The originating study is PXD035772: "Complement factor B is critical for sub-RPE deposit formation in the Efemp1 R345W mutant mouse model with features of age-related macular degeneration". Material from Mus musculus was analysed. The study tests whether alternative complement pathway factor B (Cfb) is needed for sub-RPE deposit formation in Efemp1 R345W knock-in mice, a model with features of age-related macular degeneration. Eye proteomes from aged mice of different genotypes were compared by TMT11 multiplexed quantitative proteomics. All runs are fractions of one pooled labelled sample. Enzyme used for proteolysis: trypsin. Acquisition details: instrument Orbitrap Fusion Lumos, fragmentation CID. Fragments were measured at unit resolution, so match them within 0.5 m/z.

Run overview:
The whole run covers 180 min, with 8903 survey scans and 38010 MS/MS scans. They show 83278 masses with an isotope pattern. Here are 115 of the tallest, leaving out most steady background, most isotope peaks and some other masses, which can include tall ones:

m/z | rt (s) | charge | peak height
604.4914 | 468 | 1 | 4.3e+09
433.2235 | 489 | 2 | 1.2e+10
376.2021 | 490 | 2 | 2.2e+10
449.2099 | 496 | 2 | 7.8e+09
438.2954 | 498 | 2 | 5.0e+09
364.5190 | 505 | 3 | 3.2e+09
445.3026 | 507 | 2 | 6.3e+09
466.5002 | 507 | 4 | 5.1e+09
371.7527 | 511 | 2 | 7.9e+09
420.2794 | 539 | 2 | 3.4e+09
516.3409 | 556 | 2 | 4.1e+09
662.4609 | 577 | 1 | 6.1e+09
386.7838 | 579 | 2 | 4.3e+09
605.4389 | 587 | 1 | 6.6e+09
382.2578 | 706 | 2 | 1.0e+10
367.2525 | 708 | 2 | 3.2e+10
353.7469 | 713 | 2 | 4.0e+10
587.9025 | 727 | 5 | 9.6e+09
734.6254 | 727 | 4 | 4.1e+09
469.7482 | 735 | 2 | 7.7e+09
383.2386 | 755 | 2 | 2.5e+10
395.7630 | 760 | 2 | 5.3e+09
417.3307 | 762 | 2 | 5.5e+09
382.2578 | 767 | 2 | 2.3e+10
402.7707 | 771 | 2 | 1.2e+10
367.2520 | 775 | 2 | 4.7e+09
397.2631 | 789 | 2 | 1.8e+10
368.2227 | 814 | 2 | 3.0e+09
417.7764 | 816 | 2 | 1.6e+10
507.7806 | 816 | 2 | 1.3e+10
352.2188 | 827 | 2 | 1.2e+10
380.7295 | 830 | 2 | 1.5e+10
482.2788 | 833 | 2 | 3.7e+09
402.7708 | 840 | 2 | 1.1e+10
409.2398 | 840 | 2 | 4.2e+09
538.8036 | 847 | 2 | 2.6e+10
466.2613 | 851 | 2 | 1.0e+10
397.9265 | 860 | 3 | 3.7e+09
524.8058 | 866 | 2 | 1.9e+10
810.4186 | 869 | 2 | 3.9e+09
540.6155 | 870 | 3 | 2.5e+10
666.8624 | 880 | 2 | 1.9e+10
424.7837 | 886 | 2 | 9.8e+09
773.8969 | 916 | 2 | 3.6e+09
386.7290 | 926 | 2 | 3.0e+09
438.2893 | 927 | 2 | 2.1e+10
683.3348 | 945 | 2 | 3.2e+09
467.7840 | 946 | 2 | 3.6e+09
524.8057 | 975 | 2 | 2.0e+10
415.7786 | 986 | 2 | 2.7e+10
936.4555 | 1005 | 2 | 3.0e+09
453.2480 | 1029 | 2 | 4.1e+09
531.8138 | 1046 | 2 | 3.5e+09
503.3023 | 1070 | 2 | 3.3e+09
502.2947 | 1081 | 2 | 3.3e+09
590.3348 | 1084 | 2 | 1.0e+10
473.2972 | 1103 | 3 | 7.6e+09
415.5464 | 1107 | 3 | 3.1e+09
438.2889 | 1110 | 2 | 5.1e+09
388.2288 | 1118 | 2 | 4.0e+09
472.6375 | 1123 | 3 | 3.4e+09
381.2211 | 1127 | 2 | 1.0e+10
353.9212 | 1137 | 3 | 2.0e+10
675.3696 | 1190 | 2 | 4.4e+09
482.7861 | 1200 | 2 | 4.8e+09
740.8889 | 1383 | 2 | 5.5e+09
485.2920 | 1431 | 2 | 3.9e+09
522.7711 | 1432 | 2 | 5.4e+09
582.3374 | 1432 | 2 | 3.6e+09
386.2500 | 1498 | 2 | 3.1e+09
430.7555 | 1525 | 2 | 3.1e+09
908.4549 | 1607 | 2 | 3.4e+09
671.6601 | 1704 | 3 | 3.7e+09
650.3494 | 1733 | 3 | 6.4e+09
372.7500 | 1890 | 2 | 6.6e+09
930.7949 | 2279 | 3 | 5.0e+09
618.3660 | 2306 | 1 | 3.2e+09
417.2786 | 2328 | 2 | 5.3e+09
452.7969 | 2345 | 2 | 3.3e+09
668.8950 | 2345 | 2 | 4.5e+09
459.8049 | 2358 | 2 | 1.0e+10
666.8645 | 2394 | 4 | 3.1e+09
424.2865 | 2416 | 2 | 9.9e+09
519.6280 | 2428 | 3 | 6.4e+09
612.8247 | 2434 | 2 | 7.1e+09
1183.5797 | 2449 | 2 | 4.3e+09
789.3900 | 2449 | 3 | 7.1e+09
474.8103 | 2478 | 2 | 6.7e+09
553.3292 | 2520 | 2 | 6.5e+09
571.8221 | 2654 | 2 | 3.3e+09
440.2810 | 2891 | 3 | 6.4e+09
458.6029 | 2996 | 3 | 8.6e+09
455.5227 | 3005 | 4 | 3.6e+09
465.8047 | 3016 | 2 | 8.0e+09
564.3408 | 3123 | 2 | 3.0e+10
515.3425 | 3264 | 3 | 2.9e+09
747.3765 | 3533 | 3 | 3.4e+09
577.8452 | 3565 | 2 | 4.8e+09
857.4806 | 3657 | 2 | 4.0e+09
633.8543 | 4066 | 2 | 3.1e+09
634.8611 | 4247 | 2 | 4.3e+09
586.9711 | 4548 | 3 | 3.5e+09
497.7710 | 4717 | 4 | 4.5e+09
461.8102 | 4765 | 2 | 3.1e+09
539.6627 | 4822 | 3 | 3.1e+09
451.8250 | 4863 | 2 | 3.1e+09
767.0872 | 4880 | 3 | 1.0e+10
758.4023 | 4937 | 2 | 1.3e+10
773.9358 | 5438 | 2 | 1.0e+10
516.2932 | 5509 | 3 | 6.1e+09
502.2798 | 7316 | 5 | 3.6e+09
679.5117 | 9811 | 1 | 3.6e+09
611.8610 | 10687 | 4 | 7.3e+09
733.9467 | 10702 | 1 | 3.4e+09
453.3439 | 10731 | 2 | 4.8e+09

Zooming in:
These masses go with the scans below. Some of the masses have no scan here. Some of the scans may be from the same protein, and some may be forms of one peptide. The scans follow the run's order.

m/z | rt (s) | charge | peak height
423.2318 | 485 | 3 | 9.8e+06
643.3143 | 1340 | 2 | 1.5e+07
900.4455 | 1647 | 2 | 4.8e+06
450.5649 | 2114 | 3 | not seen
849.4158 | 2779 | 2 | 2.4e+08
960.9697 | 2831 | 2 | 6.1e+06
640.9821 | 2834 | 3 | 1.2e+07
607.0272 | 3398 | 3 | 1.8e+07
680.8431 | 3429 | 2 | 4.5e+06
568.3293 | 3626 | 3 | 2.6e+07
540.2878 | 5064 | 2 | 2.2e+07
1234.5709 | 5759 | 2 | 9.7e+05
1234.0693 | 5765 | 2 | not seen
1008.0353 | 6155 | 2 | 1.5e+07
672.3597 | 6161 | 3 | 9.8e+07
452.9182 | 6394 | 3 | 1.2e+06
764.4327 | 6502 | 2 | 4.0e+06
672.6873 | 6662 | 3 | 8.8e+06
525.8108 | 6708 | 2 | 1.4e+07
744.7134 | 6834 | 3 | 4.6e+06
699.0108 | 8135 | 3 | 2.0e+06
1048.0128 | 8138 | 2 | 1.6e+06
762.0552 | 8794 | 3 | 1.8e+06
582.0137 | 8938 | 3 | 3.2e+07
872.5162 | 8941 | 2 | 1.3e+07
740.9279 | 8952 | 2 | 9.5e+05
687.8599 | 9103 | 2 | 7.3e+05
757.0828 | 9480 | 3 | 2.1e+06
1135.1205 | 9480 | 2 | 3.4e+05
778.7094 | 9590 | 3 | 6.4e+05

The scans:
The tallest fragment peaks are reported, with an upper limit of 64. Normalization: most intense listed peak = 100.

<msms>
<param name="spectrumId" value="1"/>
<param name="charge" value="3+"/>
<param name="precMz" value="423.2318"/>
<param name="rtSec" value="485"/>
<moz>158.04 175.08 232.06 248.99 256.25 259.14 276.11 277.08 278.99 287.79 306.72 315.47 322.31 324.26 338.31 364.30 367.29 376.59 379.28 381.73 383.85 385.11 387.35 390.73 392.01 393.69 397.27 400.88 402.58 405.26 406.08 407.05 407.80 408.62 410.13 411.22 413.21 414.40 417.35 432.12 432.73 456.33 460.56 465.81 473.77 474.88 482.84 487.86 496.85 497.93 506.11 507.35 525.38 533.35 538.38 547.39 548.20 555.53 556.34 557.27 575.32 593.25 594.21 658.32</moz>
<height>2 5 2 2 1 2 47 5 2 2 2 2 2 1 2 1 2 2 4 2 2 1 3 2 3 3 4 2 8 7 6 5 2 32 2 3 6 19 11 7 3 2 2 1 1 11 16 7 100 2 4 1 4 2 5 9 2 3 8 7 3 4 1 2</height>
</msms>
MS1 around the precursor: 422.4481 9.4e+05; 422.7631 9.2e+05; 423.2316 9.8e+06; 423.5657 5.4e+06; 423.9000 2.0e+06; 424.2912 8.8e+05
Possible peptides: {"(+229.16)-RTSTSTETR": "very high, 99%"}
From: Ribosomal protein S6 kinase alpha-5 (Rps6ka5, Q8C050)
Ions assigned: y1 at 175.08, y2 at 276.11, b4^2 at 338.31, y3 at 405.26, precursor-H2O^3 at 417.35, b7^2 at 496.85, b8^2 at 547.39, b3-H2O at 556.34, y5 at 593.25, y5 13C at 594.21

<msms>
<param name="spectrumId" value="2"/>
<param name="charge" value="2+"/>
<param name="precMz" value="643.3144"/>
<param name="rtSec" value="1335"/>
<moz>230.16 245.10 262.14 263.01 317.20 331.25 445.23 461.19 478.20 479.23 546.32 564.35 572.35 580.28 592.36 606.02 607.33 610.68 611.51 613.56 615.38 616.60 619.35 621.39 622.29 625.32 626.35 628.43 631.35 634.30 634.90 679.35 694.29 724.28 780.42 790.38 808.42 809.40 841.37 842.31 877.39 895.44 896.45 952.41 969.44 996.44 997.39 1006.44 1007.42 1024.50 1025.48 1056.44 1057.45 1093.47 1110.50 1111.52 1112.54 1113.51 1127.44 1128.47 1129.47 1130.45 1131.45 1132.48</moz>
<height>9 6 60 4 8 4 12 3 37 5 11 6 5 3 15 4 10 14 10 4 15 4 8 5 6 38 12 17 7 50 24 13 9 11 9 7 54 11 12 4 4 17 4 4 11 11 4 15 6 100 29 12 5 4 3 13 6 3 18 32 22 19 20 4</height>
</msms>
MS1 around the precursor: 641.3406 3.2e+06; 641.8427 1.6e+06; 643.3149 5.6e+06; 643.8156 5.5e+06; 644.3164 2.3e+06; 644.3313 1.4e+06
Possible peptides: {"(+229.16)-SQFSESESR": "very high, 99%"}
From: Uncharacterized protein KIAA1671 (Kiaa1671, Q8BRV5)
Ions assigned: y2-NH3 at 245.10, y2 at 262.14, b1 at 317.20, b2 at 445.23, y4-NH3 at 461.19, y4 at 478.20, y4 13C at 479.23, a3 at 564.35, b3 at 592.36, y5 at 607.33, precursor-H2O^2 at 634.30, b4 at 679.35, y6 at 694.29, a5 at 780.42, b5-H2O at 790.38, b5 at 808.42, b5 13C at 809.40, y7 at 841.37, y7 13C at 842.31, b6-H2O at 877.39, b6 at 895.44, b6 13C at 896.45, y8-NH3 at 952.41, y8 at 969.44, a7 at 996.44, b7-H2O at 1006.44, b7 at 1024.50, b7 13C at 1025.48, b8-H2O at 1093.47, b8 at 1111.52, b8 13C at 1112.54

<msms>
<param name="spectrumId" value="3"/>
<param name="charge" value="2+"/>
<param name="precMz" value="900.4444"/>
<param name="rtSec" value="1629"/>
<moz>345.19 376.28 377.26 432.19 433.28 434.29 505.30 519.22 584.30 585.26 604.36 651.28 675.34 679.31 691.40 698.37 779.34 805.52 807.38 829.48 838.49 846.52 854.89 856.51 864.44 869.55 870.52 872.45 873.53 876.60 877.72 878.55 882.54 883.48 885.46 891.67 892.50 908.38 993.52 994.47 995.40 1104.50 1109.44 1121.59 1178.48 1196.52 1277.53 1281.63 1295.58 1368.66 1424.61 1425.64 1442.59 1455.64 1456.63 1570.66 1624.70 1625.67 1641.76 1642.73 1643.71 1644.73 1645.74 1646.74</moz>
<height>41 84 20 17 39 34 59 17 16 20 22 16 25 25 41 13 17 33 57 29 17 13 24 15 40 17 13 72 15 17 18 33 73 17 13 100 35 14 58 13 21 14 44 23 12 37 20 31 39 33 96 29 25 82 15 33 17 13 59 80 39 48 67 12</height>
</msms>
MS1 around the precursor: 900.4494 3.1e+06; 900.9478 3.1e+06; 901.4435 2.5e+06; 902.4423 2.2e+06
Possible peptides: {"(+229.16)-DSSC(+57.02)QTSNSVEK(+229.16)": "very high, 99%"}
From: Breast carcinoma-amplified sequence 1 homolog (Bcas1, Q80YN3)
Ions assigned: b1 at 345.19, y1 at 376.28, y1 13C at 377.26, b2 at 432.19, y2 at 505.30, b3 at 519.22, y3 at 604.36, a4 at 651.28, b4 at 679.31, y4 at 691.40, a5 at 779.34, y5 at 805.52, b5 at 807.38, precursor-H2O^2 at 891.67, y6 at 892.50, b6 at 908.38, y7 at 993.52, y7 13C at 994.47, b7 at 995.40, y8-NH3 at 1104.50, b8 at 1109.44, y8 at 1121.59, b9-H2O at 1178.48, b9 at 1196.52, b10-H2O at 1277.53, y9 at 1281.63, b10 at 1295.58, y10 at 1368.66, b11 at 1424.61, b11 13C at 1425.64, y11 at 1455.64, y11 13C at 1456.63

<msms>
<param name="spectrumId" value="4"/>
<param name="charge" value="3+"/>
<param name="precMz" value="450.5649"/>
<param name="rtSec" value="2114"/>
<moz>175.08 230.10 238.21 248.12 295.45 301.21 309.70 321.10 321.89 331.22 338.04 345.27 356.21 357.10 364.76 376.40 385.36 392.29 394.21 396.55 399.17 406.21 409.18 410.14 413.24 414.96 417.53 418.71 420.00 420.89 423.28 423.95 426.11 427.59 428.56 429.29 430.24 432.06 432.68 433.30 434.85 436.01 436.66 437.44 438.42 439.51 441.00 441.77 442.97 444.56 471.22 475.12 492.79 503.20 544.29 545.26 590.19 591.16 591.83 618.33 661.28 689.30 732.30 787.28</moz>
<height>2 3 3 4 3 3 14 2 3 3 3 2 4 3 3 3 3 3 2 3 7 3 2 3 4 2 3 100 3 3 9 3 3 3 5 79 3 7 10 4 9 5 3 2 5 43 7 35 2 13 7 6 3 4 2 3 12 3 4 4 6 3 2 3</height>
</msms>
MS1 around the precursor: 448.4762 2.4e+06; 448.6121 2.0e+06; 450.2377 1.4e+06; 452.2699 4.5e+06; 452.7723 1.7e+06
Possible peptides: {"(+229.16)-LQM(+15.99)AADHYR": "high, 90%"}
From: Tax1-binding protein 1 homolog (Tax1bp1, Q3UKC1)
Ions assigned: y1 at 175.08, b3^2 at 309.70, y2 at 338.04, b6-H2O^2 at 429.29, precursor-H2O^3 at 444.56, b2 at 471.22, y3 at 475.12, y4 at 590.19, y4 13C at 591.16, b3 at 618.33, y5 at 661.28, b4 at 689.30, y6 at 732.30

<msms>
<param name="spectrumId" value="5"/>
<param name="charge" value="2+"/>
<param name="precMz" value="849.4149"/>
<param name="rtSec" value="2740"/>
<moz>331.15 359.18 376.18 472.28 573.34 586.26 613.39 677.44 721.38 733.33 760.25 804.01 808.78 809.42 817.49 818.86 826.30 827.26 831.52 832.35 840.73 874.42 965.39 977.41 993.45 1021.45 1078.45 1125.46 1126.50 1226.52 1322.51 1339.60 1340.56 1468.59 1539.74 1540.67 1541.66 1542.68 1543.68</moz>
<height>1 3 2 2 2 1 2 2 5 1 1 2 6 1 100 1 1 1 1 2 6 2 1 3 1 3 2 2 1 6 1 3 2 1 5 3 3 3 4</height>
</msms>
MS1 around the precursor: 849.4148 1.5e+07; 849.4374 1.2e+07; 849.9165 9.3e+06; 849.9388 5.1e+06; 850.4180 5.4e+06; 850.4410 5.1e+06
Possible peptides: {"(+229.16)-EITC(+57.02)DEGC(+57.02)QK(+229.16)": "very high, 99%"}
From: Odorant-binding protein 1b (Obp1b, A2AEP0)
Ions assigned: a1 at 331.15, b1 at 359.18, y1 at 376.18, b2 at 472.28, b3 at 573.34, y4 at 721.38, b4 at 733.33, y5-H2O at 832.35, b6 at 977.41, y7 at 1125.46, y7 13C at 1126.50, y8 at 1226.52, y9 at 1339.60, y9 13C at 1340.56

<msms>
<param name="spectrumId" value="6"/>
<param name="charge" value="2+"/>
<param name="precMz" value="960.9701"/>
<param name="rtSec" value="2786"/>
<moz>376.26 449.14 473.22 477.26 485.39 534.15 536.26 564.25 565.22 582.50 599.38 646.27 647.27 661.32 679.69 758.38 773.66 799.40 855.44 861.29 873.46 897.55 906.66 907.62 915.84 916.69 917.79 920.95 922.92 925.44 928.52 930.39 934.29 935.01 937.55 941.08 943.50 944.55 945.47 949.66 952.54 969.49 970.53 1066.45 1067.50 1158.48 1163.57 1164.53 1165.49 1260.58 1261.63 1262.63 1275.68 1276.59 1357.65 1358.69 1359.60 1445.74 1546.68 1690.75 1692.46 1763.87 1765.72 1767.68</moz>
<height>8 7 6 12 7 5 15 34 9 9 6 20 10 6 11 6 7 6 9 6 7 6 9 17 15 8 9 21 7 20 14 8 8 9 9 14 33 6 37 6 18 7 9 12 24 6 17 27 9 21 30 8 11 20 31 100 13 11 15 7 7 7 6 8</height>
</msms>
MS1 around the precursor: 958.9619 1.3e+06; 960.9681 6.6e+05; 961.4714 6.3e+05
Possible peptides: {"(+229.16)-SC(+57.02)SPPPPPPEPTSEGR": "high, 90%"}
From: Breast carcinoma-amplified sequence 1 homolog (Bcas1, Q80YN3)
Ions assigned: a2 at 449.14, b2 at 477.26, y9^2 at 485.39, a3 at 536.26, b3 at 564.25, b3 13C at 565.22, y11^2 at 582.50, y6 at 646.27, y6 13C at 647.27, b4 at 661.32, b5 at 758.38, b6 at 855.44, y9 at 969.49, y10 at 1066.45, y11 at 1163.57, y12 at 1260.58, b10 at 1275.68, y13 at 1357.65, a12 at 1445.74

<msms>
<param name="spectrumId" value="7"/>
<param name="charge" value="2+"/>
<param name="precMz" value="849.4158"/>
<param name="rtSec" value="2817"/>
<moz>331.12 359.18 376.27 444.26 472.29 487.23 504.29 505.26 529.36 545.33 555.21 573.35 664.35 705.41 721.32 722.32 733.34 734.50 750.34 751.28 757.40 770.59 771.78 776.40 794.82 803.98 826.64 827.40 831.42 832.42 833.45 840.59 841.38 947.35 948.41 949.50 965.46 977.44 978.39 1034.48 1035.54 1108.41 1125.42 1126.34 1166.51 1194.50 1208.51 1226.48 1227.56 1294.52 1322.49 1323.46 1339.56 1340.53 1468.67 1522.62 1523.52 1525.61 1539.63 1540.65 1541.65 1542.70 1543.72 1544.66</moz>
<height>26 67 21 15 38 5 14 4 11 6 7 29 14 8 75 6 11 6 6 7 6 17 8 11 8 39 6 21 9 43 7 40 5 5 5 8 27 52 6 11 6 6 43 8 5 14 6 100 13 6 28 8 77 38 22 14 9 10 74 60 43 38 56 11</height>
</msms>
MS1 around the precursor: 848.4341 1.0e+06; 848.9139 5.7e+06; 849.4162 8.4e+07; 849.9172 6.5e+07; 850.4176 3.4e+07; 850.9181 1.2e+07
The same precursor as scan 5. The peaks in common include that scan's b3, b4, b6, y1, y4, y7, y8 and y9.
Possible peptides: {"(+229.16)-EITC(+57.02)DEGC(+57.02)QK(+229.16)": "very high, 99%"}
From: Odorant-binding protein 1b (Obp1b, A2AEP0)
Ions assigned: a1 at 331.12, b1 at 359.18, y1 at 376.27, a2 at 444.26, b2 at 472.29, y2-NH3 at 487.23, y2 at 504.29, y2 13C at 505.26, a3 at 545.33, b3-H2O at 555.21, b3 at 573.35, y3 at 664.35, a4 at 705.41, y4 at 721.32, y4 13C at 722.32, b4 at 733.34, b4 13C at 734.50, precursor-H2O^2 at 840.59, y6-H2O at 947.35, y6-NH3 at 948.41, a6 at 949.50, y6 at 965.46, b6 at 977.44, b6 13C at 978.39, b7 at 1034.48, b7 13C at 1035.54, y7-NH3 at 1108.41, y7 at 1125.42, y7 13C at 1126.34, a8 at 1166.51, b8 at 1194.50, y8-H2O at 1208.51, y8 at 1226.48, y8 13C at 1227.56, a9 at 1294.52, b9 at 1322.49, b9 13C at 1323.46, y9 at 1339.56, y9 13C at 1340.53

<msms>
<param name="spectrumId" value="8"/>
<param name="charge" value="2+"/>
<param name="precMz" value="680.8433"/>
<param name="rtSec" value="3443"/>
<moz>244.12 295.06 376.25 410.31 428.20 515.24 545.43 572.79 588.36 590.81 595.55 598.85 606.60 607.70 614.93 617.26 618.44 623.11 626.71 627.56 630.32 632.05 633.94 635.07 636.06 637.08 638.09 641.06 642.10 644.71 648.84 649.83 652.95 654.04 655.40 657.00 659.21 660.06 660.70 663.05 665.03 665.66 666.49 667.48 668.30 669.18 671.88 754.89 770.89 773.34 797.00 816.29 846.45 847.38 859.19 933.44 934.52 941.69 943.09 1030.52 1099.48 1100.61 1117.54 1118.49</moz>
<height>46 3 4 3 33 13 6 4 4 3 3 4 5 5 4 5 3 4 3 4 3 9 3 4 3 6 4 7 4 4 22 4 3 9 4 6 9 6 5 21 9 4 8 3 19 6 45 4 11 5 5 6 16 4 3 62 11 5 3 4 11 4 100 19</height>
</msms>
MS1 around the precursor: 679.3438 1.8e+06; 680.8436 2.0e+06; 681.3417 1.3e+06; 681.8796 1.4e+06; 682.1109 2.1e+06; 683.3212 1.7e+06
Possible peptides: {"(+229.16)-TLTEGDSPSPQ": "very high, 99%"}
From: Transmembrane ascorbate-dependent reductase CYB561 (Cyb561, Q60720)
Ions assigned: y2 at 244.12, y4 at 428.20, y5 at 515.24, b3 at 545.43, y6 at 630.32, precursor-H2O^2 at 671.88, y8 at 816.29, b6 at 846.45, b6 13C at 847.38, b7 at 933.44, b7 13C at 934.52, b9-H2O at 1099.48, b9-H2O 13C at 1100.61, b9 at 1117.54, b9 13C at 1118.49

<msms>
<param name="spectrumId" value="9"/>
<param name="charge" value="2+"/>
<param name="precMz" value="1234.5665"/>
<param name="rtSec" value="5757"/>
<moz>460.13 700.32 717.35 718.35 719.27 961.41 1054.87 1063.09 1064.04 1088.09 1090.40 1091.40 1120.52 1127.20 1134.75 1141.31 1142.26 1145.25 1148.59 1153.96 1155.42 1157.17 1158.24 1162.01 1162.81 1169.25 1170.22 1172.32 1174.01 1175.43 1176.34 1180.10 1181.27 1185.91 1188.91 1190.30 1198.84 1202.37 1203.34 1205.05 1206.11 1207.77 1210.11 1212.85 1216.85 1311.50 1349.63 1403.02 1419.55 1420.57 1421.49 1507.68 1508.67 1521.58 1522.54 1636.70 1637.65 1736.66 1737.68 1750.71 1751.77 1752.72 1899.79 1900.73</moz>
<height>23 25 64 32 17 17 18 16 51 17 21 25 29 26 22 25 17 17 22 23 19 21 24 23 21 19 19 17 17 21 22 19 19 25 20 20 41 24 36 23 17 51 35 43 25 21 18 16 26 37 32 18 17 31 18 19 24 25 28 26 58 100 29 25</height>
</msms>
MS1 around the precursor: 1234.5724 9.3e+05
Possible peptides: {"(+229.16)-LPEYSQ(+0.98)TAEEEEDQETPSR": "low, 55%"}
From: Apoptotic chromatin condensation inducer in the nucleus (Acin1, Q9JIX8), if the peptide is right
Ions assigned: y4 at 460.13, y6-NH3 at 700.32, y6 at 717.35, y6 13C at 718.35, y8 at 961.41, y9 at 1090.40, b8 at 1120.52, y12 at 1419.55, b11 at 1507.68, b11 13C at 1508.67, b12 at 1636.70, y15 at 1736.66, y15 13C at 1737.68, b13 at 1751.77, y16 at 1899.79, y16 13C at 1900.73

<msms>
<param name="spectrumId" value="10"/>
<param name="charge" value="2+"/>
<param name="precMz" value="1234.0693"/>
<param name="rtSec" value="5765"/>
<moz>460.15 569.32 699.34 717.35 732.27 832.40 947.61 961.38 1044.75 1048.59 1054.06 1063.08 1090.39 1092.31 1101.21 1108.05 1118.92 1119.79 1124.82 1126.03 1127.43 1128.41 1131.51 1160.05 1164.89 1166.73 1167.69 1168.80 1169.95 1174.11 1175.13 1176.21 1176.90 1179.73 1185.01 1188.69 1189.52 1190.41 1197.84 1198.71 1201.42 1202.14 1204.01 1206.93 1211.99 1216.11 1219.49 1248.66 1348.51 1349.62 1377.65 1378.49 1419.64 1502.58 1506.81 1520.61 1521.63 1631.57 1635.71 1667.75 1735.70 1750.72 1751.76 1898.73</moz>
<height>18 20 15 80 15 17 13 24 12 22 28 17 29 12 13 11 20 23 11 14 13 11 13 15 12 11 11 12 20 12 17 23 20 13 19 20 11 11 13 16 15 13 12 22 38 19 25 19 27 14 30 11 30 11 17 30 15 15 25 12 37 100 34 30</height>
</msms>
Possible peptides: {"(+229.16)-LPEYSQTAEEEEDQETPSR": "very high, 99%"}
From: Apoptotic chromatin condensation inducer in the nucleus (Acin1, Q9JIX8)
Ions assigned: y4 at 460.15, b3 at 569.32, y6-H2O at 699.34, y6 at 717.35, b4 at 732.27, y7 at 832.40, b6 at 947.61, y8 at 961.38, b7 at 1048.59, y18^2 at 1063.08, y9 at 1090.39, y10 at 1219.49, b9 at 1248.66, y11 at 1348.51, y11 13C at 1349.62, b10 at 1377.65, b10 13C at 1378.49, y12 at 1419.64, y13-H2O at 1502.58, b11 at 1506.81, y13 at 1520.61, y13 13C at 1521.63, b12 at 1635.71, y15 at 1735.70, b13 at 1750.72, b13 13C at 1751.76, y16 at 1898.73

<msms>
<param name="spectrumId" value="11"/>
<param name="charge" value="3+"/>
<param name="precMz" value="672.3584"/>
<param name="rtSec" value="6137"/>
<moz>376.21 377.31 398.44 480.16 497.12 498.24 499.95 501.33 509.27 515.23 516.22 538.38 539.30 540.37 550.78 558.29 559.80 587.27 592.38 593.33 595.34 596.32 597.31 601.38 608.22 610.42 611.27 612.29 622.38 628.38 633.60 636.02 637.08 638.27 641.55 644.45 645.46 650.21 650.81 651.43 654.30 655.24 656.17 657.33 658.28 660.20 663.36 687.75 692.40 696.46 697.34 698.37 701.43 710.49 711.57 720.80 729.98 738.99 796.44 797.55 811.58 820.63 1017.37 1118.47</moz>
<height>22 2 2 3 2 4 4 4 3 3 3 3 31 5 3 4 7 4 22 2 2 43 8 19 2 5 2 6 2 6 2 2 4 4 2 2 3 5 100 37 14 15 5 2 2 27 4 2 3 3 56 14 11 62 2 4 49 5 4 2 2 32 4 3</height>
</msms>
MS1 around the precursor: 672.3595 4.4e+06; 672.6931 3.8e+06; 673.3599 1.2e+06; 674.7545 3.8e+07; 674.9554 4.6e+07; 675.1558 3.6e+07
Possible peptides: {"(+229.16)-QNGQC(+57.02)SLTTVTGYK(+229.16)": "very high, 99%"}
From: Odorant-binding protein 1b (Obp1b, A2AEP0)
Ions assigned: y1 at 376.21, y1 13C at 377.31, y2 at 539.30, y2 13C at 540.37, y3 at 596.32, y3 13C at 597.31, b9-H2O^2 at 601.38, b10-H2O^2 at 650.81, b10^2 at 660.20, y4 at 697.34, y4 13C at 698.37, b11-H2O^2 at 701.43, b11^2 at 710.49, b12-H2O^2 at 729.98, y5 at 796.44, y5 13C at 797.55, b13^2 at 820.63, b7 at 1017.37, b8 at 1118.47

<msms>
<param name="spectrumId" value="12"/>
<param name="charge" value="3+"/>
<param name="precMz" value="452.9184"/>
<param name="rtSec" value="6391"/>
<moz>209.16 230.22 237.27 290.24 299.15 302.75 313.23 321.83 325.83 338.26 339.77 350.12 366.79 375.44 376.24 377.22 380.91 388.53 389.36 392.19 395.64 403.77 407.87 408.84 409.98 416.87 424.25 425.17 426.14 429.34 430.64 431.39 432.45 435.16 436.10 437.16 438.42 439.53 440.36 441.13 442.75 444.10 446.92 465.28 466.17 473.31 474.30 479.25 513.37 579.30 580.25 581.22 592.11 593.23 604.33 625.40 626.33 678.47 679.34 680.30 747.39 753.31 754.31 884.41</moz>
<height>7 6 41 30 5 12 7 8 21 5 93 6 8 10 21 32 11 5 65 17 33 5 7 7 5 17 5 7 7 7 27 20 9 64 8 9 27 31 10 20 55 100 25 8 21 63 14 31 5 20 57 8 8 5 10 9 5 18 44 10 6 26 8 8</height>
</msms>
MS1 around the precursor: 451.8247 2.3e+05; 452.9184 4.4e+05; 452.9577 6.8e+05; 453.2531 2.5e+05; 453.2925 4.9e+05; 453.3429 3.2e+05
Possible peptides: {"(+229.16)-M(+15.99)TFQMPK(+229.16)": "very high, 99%"}
From: Myozenin-1 (Myoz1, Q9JK37)
Ions assigned: y2^2 at 237.27, y3^2 at 302.75, y4^2 at 366.79, y1 at 376.24, b1 or b4^2 at 377.22, b5^2 at 442.75, precursor-H2O^3 at 446.92, y2 at 473.31, y2 13C at 474.30, y3 at 604.33, b3 at 625.40, b4 at 753.31, b4 13C at 754.31, b5 at 884.41

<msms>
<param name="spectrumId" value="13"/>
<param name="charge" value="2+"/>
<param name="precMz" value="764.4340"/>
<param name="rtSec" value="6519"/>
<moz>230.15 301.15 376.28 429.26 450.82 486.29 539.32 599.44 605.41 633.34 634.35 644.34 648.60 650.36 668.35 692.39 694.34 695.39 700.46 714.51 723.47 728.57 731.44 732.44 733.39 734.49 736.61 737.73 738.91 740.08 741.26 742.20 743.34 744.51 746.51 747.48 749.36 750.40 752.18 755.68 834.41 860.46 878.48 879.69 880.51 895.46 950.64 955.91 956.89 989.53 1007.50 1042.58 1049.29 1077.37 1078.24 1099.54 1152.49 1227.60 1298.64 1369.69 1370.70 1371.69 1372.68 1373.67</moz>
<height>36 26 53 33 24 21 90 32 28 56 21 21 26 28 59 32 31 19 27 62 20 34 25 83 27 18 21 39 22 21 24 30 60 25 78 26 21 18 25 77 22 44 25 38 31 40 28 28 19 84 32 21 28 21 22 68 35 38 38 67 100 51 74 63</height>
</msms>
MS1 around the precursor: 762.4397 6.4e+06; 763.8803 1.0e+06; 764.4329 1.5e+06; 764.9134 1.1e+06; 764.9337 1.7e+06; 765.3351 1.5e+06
Possible peptides: {"(+229.16)-AQGFQVEYK(+229.16)": "very high, 99%"}
From: Double-stranded RNA-binding protein Staufen homolog 1 (Stau1, Q9Z108)
Ions assigned: b1 at 301.15, y1 at 376.28, b2 at 429.26, b3 at 486.29, y2 at 539.32, y8-H2O^2 or a4 at 605.41, b4 at 633.34, b4 13C at 634.35, y3-H2O at 650.36, y3 at 668.35, b5-H2O at 743.34, b5-H2O 13C at 744.51, y4-H2O at 749.36, precursor-H2O^2 at 755.68, b6 at 860.46, y5-NH3 at 878.48, y5 at 895.46, b7 at 989.53, y6 at 1042.58, y7 at 1099.54, b8 at 1152.49, y8 at 1227.60

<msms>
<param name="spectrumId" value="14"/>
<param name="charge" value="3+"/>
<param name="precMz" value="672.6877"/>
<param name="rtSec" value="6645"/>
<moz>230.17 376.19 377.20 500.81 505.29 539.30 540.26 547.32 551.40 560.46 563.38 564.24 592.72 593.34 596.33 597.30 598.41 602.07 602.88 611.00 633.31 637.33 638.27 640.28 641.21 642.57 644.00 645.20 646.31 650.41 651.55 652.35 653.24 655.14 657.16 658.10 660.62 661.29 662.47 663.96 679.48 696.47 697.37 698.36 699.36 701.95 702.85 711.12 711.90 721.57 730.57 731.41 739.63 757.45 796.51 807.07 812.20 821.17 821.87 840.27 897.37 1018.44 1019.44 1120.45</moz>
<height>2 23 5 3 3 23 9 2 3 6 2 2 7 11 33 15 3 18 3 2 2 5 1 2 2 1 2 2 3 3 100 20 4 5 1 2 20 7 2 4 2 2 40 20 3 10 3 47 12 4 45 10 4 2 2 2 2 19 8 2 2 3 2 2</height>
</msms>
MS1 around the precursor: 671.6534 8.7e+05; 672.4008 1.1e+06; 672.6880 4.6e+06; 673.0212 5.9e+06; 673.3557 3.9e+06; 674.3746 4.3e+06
Against scan 11, this peptide measures about 0.99 Da heavier. Shared peaks include that scan's b10^2, y1, y2, y3, y4 and y5.
Possible peptides: {"(+229.16)-QN(+0.98)GQC(+57.02)SLTTVTGYK(+229.16)": "moderate, 80%", "(+229.16)-QNGQ(+0.98)C(+57.02)SLTTVTGYK(+229.16)": "very low, 5%"}
The site of the modification is ambiguous.
From: Odorant-binding protein 1b (Obp1b, A2AEP0)
Ions assigned, assuming the first: y1 at 376.19, y1 13C at 377.20, b7-H2O^2 at 500.81, y2 at 539.30, y2 13C at 540.26, b8-H2O^2 at 551.40, b8^2 at 560.46, y3 at 596.33, y3 13C at 597.30, b9-H2O^2 at 602.07, b9^2 at 611.00, b4-H2O at 640.28, b10-H2O^2 at 651.55, b10^2 at 660.62, y4 at 697.37, y4 13C at 698.36, b11-H2O^2 at 701.95, b11^2 at 711.12, b12-H2O^2 at 730.57, y5 at 796.51, b13^2 or y13-H2O^2 at 821.17, b7 at 1018.44, b7 13C at 1019.44

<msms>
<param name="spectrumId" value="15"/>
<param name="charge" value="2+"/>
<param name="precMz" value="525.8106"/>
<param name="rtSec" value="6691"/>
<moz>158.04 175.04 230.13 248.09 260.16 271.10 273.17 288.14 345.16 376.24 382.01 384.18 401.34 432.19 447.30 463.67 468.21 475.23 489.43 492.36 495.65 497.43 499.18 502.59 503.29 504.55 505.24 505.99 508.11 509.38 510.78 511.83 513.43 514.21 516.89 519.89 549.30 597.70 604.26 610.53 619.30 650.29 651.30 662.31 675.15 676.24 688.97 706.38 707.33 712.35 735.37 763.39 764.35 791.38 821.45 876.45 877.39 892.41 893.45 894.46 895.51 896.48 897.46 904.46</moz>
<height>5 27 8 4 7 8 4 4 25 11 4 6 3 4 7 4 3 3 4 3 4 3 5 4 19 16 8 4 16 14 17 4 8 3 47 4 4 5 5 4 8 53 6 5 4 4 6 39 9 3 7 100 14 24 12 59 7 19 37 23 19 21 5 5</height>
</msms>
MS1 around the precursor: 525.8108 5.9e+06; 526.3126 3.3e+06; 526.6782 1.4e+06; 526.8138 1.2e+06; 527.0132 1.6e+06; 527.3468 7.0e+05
Possible peptides: {"(+229.16)-DSAFLLR": "very high, 98%"}
From: Retinaldehyde-binding protein 1 (Rlbp1, Q9Z275)
Ions assigned: y1-NH3 at 158.04, y1 at 175.04, y2-NH3 at 271.10, y2 at 288.14, b1 at 345.16, y3-NH3 at 384.18, y3 at 401.34, b2 at 432.19, a3 at 475.23, b3 at 503.29, precursor-H2O^2 at 516.89, y5 at 619.30, b4 at 650.29, b4 13C at 651.30, y6 at 706.38, y6 13C at 707.33, a5 at 735.37, b5 at 763.39, b5 13C at 764.35, b6 at 876.45, b6 13C at 877.39

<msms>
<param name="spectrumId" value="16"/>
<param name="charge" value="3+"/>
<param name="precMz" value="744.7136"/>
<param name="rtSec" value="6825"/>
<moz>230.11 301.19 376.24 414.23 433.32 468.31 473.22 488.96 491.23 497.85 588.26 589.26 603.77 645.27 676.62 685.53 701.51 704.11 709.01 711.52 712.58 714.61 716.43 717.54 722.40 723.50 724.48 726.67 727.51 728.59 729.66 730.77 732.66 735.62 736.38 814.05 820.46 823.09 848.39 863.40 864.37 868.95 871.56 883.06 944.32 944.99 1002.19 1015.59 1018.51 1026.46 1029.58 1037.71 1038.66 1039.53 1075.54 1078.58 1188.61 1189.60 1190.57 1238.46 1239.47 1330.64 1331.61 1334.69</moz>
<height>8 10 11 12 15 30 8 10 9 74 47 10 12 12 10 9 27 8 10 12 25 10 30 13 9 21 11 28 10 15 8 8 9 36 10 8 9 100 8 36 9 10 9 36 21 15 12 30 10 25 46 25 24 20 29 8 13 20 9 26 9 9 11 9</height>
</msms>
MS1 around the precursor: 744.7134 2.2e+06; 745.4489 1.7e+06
Possible peptides: {"(+229.16)-DGADGAFYPDEIQRPPVR": "very high, 99%"}
From: Tax1-binding protein 1 homolog (Tax1bp1, Q3UKC1)
Ions assigned: y7^2 at 433.32, y4 at 468.31, b3 at 473.22, y8^2 at 497.85, b4 at 588.26, b4 13C at 589.26, y10^2 at 603.77, b5 at 645.27, y11^2 at 685.53, b6 at 716.43, b6 13C at 717.54, y14-H2O^2 at 814.05, y14^2 at 823.09, y7-NH3 at 848.39, b7 at 863.40, b7 13C at 864.37, y15-H2O^2 at 871.56, b14^2 at 883.06, y17^2 at 944.32, b8 at 1026.46, b17^2 at 1029.58, y10-H2O at 1188.61, y10-NH3 at 1189.60, y10-NH3 13C at 1190.57, b10 at 1238.46, b10 13C at 1239.47

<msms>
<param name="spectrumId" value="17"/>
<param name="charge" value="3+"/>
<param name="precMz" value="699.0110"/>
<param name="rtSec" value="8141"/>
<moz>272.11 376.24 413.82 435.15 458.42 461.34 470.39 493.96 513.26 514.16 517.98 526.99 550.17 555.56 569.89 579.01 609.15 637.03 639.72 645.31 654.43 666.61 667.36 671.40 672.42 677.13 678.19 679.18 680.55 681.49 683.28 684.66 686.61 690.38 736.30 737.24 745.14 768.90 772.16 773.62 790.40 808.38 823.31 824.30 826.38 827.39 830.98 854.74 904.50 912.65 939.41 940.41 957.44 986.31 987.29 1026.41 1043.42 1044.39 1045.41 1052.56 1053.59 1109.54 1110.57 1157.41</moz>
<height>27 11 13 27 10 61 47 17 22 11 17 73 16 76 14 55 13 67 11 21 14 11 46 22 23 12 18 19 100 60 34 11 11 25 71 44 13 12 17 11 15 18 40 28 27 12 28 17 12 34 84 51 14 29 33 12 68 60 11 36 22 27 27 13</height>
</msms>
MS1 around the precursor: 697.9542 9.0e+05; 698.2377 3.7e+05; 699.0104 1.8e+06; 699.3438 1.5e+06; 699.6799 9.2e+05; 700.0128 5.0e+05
Possible peptides: {"(+229.16)-GPEPDTIIGYSGEDYPR": "very high, 99%"}
From: Neurofascin (Nfasc, A0A087WPX3)
Ions assigned: y2 at 272.11, y3 at 435.15, y8^2 at 493.96, b3 at 513.26, b8-H2O^2 at 517.98, b8^2 at 526.99, y4 at 550.17, b9^2 at 555.56, y10-H2O^2 at 569.89, y10^2 at 579.01, b10^2 at 637.03, b11-H2O^2 at 671.40, y5 at 679.18, b11^2 at 680.55, y6 at 736.30, y6 13C at 737.24, b13^2 at 773.62, b6-H2O at 808.38, y7 at 823.31, b6 at 826.38, b6 13C at 827.39, b14^2 at 830.98, b15^2 at 912.65, b7 at 939.41, b7 13C at 940.41, y8 at 986.31, y9-NH3 at 1026.41, y9 at 1043.42, b8 at 1052.56, b8 13C at 1053.59, b9 at 1109.54

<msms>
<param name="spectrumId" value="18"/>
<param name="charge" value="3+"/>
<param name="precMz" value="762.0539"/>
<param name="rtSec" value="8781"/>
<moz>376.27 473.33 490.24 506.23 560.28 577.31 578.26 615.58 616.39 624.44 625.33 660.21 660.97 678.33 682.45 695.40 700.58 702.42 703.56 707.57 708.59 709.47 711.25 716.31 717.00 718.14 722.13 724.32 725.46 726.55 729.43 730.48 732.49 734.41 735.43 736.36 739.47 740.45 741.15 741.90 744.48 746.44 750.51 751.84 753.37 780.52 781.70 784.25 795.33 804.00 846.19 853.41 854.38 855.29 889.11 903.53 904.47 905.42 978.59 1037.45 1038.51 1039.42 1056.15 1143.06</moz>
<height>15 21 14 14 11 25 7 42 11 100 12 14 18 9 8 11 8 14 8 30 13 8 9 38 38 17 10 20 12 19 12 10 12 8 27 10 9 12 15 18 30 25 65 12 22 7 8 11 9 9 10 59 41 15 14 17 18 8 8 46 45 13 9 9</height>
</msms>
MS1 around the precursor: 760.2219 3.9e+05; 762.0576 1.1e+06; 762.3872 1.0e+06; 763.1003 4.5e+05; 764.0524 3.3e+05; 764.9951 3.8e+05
Possible peptides: {"(+229.16)-VTFFEPSPGDENGTSNK(+229.16)": "very high, 99%"}
From: Double-stranded RNA-binding protein Staufen homolog 1 (Stau1, Q9Z108)
Ions assigned: y1 at 376.27, y2 at 490.24, y3-NH3 or b3-NH3 at 560.28, y3 or b3 at 577.31, y10^2 at 624.44, y4 at 678.33, y12^2 at 716.31, b4 at 724.32, b4 13C at 725.46, y5 at 735.43, y5 13C at 736.36, b13^2 at 804.00, b5 at 853.41, y16^2 or y7 at 978.59, b7 at 1037.45

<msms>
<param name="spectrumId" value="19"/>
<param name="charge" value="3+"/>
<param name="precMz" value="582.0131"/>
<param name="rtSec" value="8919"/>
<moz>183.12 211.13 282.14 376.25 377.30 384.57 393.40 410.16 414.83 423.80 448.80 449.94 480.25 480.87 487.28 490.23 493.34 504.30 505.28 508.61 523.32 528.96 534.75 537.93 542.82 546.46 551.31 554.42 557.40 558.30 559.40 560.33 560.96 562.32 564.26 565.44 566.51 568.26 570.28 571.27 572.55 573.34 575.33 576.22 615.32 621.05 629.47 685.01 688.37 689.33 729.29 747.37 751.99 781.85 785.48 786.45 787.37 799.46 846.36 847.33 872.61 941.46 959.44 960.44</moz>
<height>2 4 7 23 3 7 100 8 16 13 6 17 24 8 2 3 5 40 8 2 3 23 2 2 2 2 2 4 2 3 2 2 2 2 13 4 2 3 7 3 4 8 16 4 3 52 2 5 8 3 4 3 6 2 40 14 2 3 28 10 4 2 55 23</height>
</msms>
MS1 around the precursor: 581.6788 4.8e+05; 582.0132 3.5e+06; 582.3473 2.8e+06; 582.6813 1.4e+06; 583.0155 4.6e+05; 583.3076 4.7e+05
Possible peptides: {"(+229.16)-VSDESVLPLAQK(+229.16)": "very high, 99%"}
From: Apoptotic chromatin condensation inducer in the nucleus (Acin1, Q9JIX8)
Ions assigned: y1 at 376.25, y1 13C at 377.30, y5^2 at 393.40, b6-H2O^2 at 414.83, b6^2 at 423.80, y6^2 at 449.94, b7^2 at 480.25, y2-NH3 at 487.28, y2 at 504.30, y2 13C at 505.28, b8^2 at 528.96, y8^2 at 542.82, y3-NH3 at 558.30, y3 at 575.33, y3 13C at 576.22, b10^2 at 621.05, y4 at 688.37, y4 13C at 689.33, b5-H2O at 729.29, b5 at 747.37, y5 at 785.48, y5 13C at 786.45, b6 at 846.36, b6 13C at 847.33, b7-H2O at 941.46, b7 at 959.44, b7 13C at 960.44

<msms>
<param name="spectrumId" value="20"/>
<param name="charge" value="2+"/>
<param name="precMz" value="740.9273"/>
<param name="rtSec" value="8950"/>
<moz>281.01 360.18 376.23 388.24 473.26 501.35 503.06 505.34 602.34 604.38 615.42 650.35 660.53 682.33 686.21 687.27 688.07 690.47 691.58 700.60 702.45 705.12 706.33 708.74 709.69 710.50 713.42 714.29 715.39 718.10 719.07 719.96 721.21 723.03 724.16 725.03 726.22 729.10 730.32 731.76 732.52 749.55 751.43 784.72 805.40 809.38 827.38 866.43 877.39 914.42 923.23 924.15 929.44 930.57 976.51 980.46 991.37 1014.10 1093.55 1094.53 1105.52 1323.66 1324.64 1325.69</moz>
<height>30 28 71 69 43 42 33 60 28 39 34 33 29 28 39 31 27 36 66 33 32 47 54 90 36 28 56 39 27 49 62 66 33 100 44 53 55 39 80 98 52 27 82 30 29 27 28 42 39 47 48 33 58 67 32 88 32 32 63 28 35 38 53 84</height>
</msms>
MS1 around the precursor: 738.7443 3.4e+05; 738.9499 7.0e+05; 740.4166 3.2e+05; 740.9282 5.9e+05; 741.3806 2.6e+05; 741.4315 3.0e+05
Possible peptides: {"(+229.16)-ASIQTM(+15.99)VEK(+229.16)": "low, 50%"}
From: Ninein (Nin, Q61043), if the peptide is right
Ions assigned: a2 at 360.18, y1 at 376.23, b2 at 388.24, a3 at 473.26, b3 at 501.35, y2 at 505.34, y3 at 604.38, b5 at 730.32, precursor-H2O^2 at 731.76, y4 at 751.43, b6 at 877.39, b7 at 976.51, y6 at 980.46, y7 at 1093.55, y7 13C at 1094.53, b8 at 1105.52

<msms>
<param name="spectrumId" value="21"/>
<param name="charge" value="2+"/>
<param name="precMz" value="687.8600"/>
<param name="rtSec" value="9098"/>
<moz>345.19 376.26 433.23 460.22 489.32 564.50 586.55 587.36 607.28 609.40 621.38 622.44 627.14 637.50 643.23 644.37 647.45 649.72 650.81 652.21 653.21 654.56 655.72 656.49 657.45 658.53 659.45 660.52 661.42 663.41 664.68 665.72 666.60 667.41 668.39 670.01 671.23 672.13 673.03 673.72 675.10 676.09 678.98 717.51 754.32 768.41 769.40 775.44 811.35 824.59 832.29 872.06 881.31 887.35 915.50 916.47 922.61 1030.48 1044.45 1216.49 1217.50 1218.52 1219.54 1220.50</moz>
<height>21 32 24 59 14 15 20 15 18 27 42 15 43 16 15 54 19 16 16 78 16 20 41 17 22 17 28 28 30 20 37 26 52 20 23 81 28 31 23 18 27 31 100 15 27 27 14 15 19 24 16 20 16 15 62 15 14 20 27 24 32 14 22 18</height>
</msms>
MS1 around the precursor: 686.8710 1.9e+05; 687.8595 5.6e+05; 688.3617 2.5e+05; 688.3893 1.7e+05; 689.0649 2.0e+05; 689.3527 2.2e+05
Possible peptides: {"(+229.16)-DDFFGMGK(+229.16)": "very high, 99%"}
From: C-Jun-amino-terminal kinase-interacting protein 3 (Mapk8ip3, Q9ESN9)
Ions assigned: b1 at 345.19, y1 at 376.26, y2 at 433.23, b2 at 460.22, b3 at 607.28, y4 at 621.38, y4 13C at 622.44, precursor-H2O^2 at 678.98, b4 at 754.32, y5 at 768.41, y5 13C at 769.40, b5 at 811.35, y6 at 915.50, y6 13C at 916.47, y7 at 1030.48

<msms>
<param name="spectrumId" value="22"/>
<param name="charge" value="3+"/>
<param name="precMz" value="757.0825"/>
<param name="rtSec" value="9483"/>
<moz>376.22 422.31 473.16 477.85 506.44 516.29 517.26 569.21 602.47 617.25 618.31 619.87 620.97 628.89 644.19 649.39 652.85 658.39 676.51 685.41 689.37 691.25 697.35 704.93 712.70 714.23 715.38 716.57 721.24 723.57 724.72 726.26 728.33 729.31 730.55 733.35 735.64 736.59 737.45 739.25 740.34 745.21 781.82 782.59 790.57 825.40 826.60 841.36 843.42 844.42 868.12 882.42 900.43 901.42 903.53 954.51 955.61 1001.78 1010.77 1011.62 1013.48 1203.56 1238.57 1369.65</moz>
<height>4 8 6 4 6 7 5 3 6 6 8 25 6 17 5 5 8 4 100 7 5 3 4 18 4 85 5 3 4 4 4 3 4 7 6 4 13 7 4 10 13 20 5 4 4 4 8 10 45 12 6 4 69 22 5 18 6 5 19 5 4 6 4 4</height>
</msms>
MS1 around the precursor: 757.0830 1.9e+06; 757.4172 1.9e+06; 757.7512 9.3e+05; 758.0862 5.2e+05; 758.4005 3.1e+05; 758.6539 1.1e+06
Possible peptides: {"(+229.16)-TGQPDLLGSGTLGPGATATLGR": "very high, 99%"}
From: Protein eva-1 homolog B (Eva1b, Q8K2Y3)
Ions assigned: b3 at 516.29, y6 at 618.31, b11-H2O^2 at 619.87, b11^2 at 628.89, y15^2 at 658.39, b12-H2O^2 at 676.51, b12^2 at 685.41, y7 at 689.37, b13-H2O^2 at 704.93, b13^2 at 714.23, y8-NH3 at 729.31, y9-H2O at 825.40, b16^2 at 826.60, b6 at 841.36, y9 at 843.42, y9 13C at 844.42, y10-H2O at 882.42, y10 at 900.43, y10 13C at 901.42, b7 at 954.51, b7 13C at 955.61, b20-H2O^2 at 1010.77, y11 at 1013.48, b11-H2O at 1238.57, b12 at 1369.65

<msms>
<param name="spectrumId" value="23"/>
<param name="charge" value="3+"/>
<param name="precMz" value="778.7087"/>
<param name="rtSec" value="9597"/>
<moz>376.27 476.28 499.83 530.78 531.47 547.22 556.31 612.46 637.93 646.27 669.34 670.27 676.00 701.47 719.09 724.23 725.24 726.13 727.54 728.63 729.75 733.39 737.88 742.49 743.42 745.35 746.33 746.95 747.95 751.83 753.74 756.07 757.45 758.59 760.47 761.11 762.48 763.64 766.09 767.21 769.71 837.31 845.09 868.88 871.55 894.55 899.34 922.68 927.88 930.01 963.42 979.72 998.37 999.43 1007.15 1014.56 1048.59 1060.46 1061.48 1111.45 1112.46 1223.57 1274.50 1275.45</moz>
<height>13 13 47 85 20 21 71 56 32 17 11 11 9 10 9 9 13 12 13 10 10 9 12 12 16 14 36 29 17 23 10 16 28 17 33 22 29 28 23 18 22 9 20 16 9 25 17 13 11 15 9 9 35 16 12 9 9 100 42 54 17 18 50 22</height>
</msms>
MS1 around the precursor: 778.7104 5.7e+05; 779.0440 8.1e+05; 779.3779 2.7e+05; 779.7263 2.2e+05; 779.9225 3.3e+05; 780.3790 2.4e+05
Possible peptides: {"(+229.16)-C(+57.02)YC(+57.02)ADVIYPM(+15.99)AVVATAER": "very high, 99%"}
From: mRNA export factor (Rae1, Q8C570)
Ions assigned: y4 at 476.28, b6^2 at 499.83, y10^2 at 530.78, y5 at 547.22, b7^2 at 556.31, y11^2 at 612.46, b8^2 at 637.93, y6 at 646.27, y12^2 at 669.34, y7 at 745.35, b12^2 at 845.09, b13^2 at 894.55, b5 at 899.34, b14^2 at 930.01, y9 at 963.42, b6 at 998.37, b6 13C at 999.43, y10 at 1060.46, y10 13C at 1061.48, b7 at 1111.45, b7 13C at 1112.46, y11 at 1223.57, b8 at 1274.50, b8 13C at 1275.45

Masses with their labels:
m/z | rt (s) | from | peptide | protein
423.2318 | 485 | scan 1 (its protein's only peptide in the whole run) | (+229.16)-RTSTSTETR | Rps6ka5 (rests on one peptide)
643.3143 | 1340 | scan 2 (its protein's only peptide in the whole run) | (+229.16)-SQFSESESR | Kiaa1671 (rests on one peptide)
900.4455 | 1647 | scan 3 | (+229.16)-DSSC(+57.02)QTSNSVEK(+229.16) | Bcas1
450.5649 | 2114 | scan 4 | (+229.16)-LQM(+15.99)AADHYR | Tax1bp1
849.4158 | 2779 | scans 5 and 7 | (+229.16)-EITC(+57.02)DEGC(+57.02)QK(+229.16) | Obp1b
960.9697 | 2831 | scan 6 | (+229.16)-SC(+57.02)SPPPPPPEPTSEGR | Bcas1
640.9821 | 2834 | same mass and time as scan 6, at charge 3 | (+229.16)-SC(+57.02)SPPPPPPEPTSEGR | Bcas1
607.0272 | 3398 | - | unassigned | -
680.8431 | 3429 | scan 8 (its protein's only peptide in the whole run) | (+229.16)-TLTEGDSPSPQ | Cyb561 (rests on one peptide)
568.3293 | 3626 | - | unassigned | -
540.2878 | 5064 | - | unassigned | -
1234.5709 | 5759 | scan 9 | (+229.16)-LPEYSQ(+0.98)TAEEEEDQETPSR (uncertain) | Acin1, if the peptide is right
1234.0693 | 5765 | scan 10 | (+229.16)-LPEYSQTAEEEEDQETPSR | Acin1
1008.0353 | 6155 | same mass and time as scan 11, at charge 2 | (+229.16)-QNGQC(+57.02)SLTTVTGYK(+229.16) | Obp1b
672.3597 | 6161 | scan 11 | (+229.16)-QNGQC(+57.02)SLTTVTGYK(+229.16) | Obp1b
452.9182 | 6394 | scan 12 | (+229.16)-M(+15.99)TFQMPK(+229.16) | Myoz1
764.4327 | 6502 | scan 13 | (+229.16)-AQGFQVEYK(+229.16) | Stau1
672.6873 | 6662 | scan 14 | (+229.16)-QN(+0.98)GQC(+57.02)SLTTVTGYK(+229.16) (site uncertain) | Obp1b
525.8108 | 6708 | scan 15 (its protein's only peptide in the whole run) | (+229.16)-DSAFLLR | Rlbp1 (rests on one peptide)
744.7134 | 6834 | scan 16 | (+229.16)-DGADGAFYPDEIQRPPVR | Tax1bp1
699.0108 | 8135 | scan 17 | (+229.16)-GPEPDTIIGYSGEDYPR | Nfasc
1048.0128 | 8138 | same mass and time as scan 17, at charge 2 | (+229.16)-GPEPDTIIGYSGEDYPR | Nfasc
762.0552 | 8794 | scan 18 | (+229.16)-VTFFEPSPGDENGTSNK(+229.16) | Stau1
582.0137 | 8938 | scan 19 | (+229.16)-VSDESVLPLAQK(+229.16) | Acin1
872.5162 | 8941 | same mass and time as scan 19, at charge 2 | (+229.16)-VSDESVLPLAQK(+229.16) | Acin1
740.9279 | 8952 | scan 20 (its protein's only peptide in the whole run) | (+229.16)-ASIQTM(+15.99)VEK(+229.16) (uncertain) | Nin, if the peptide is right (rests on one peptide)
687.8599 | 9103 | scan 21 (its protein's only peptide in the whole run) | (+229.16)-DDFFGMGK(+229.16) | Mapk8ip3 (rests on one peptide)
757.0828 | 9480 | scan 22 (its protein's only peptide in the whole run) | (+229.16)-TGQPDLLGSGTLGPGATATLGR | Eva1b (rests on one peptide)
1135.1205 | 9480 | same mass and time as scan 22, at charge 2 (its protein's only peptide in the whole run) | (+229.16)-TGQPDLLGSGTLGPGATATLGR | Eva1b (rests on one peptide)
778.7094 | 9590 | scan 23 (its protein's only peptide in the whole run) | (+229.16)-C(+57.02)YC(+57.02)ADVIYPM(+15.99)AVVATAER | Rae1 (rests on one peptide)

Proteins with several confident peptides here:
- Scans 3 and 6: 2 peptides of Breast carcinoma-amplified sequence 1 homolog (Bcas1, Q80YN3). These scans cover residues 388-403 and 511-522 of its 633 residues.
- Scans 4 and 16: 2 peptides of Tax1-binding protein 1 homolog (Tax1bp1, Q3UKC1). These scans cover residues 442-450 and 673-690 of its 814 residues.
- Scans 5, 7, 11 and 14: 2 peptides of Odorant-binding protein 1b (Obp1b, A2AEP0). These scans cover residues 54-63 and 72-85 of its 171 residues.
- Scans 10 and 19: 2 peptides of Apoptotic chromatin condensation inducer in the nucleus (Acin1, Q9JIX8). These scans cover residues 238-256 and 496-507 of its 1338 residues. Scan 9 may belong here too.
- Scans 13 and 18: 2 peptides of Double-stranded RNA-binding protein Staufen homolog 1 (Stau1, Q9Z108). These scans cover residues 293-309 and 409-417 of its 487 residues.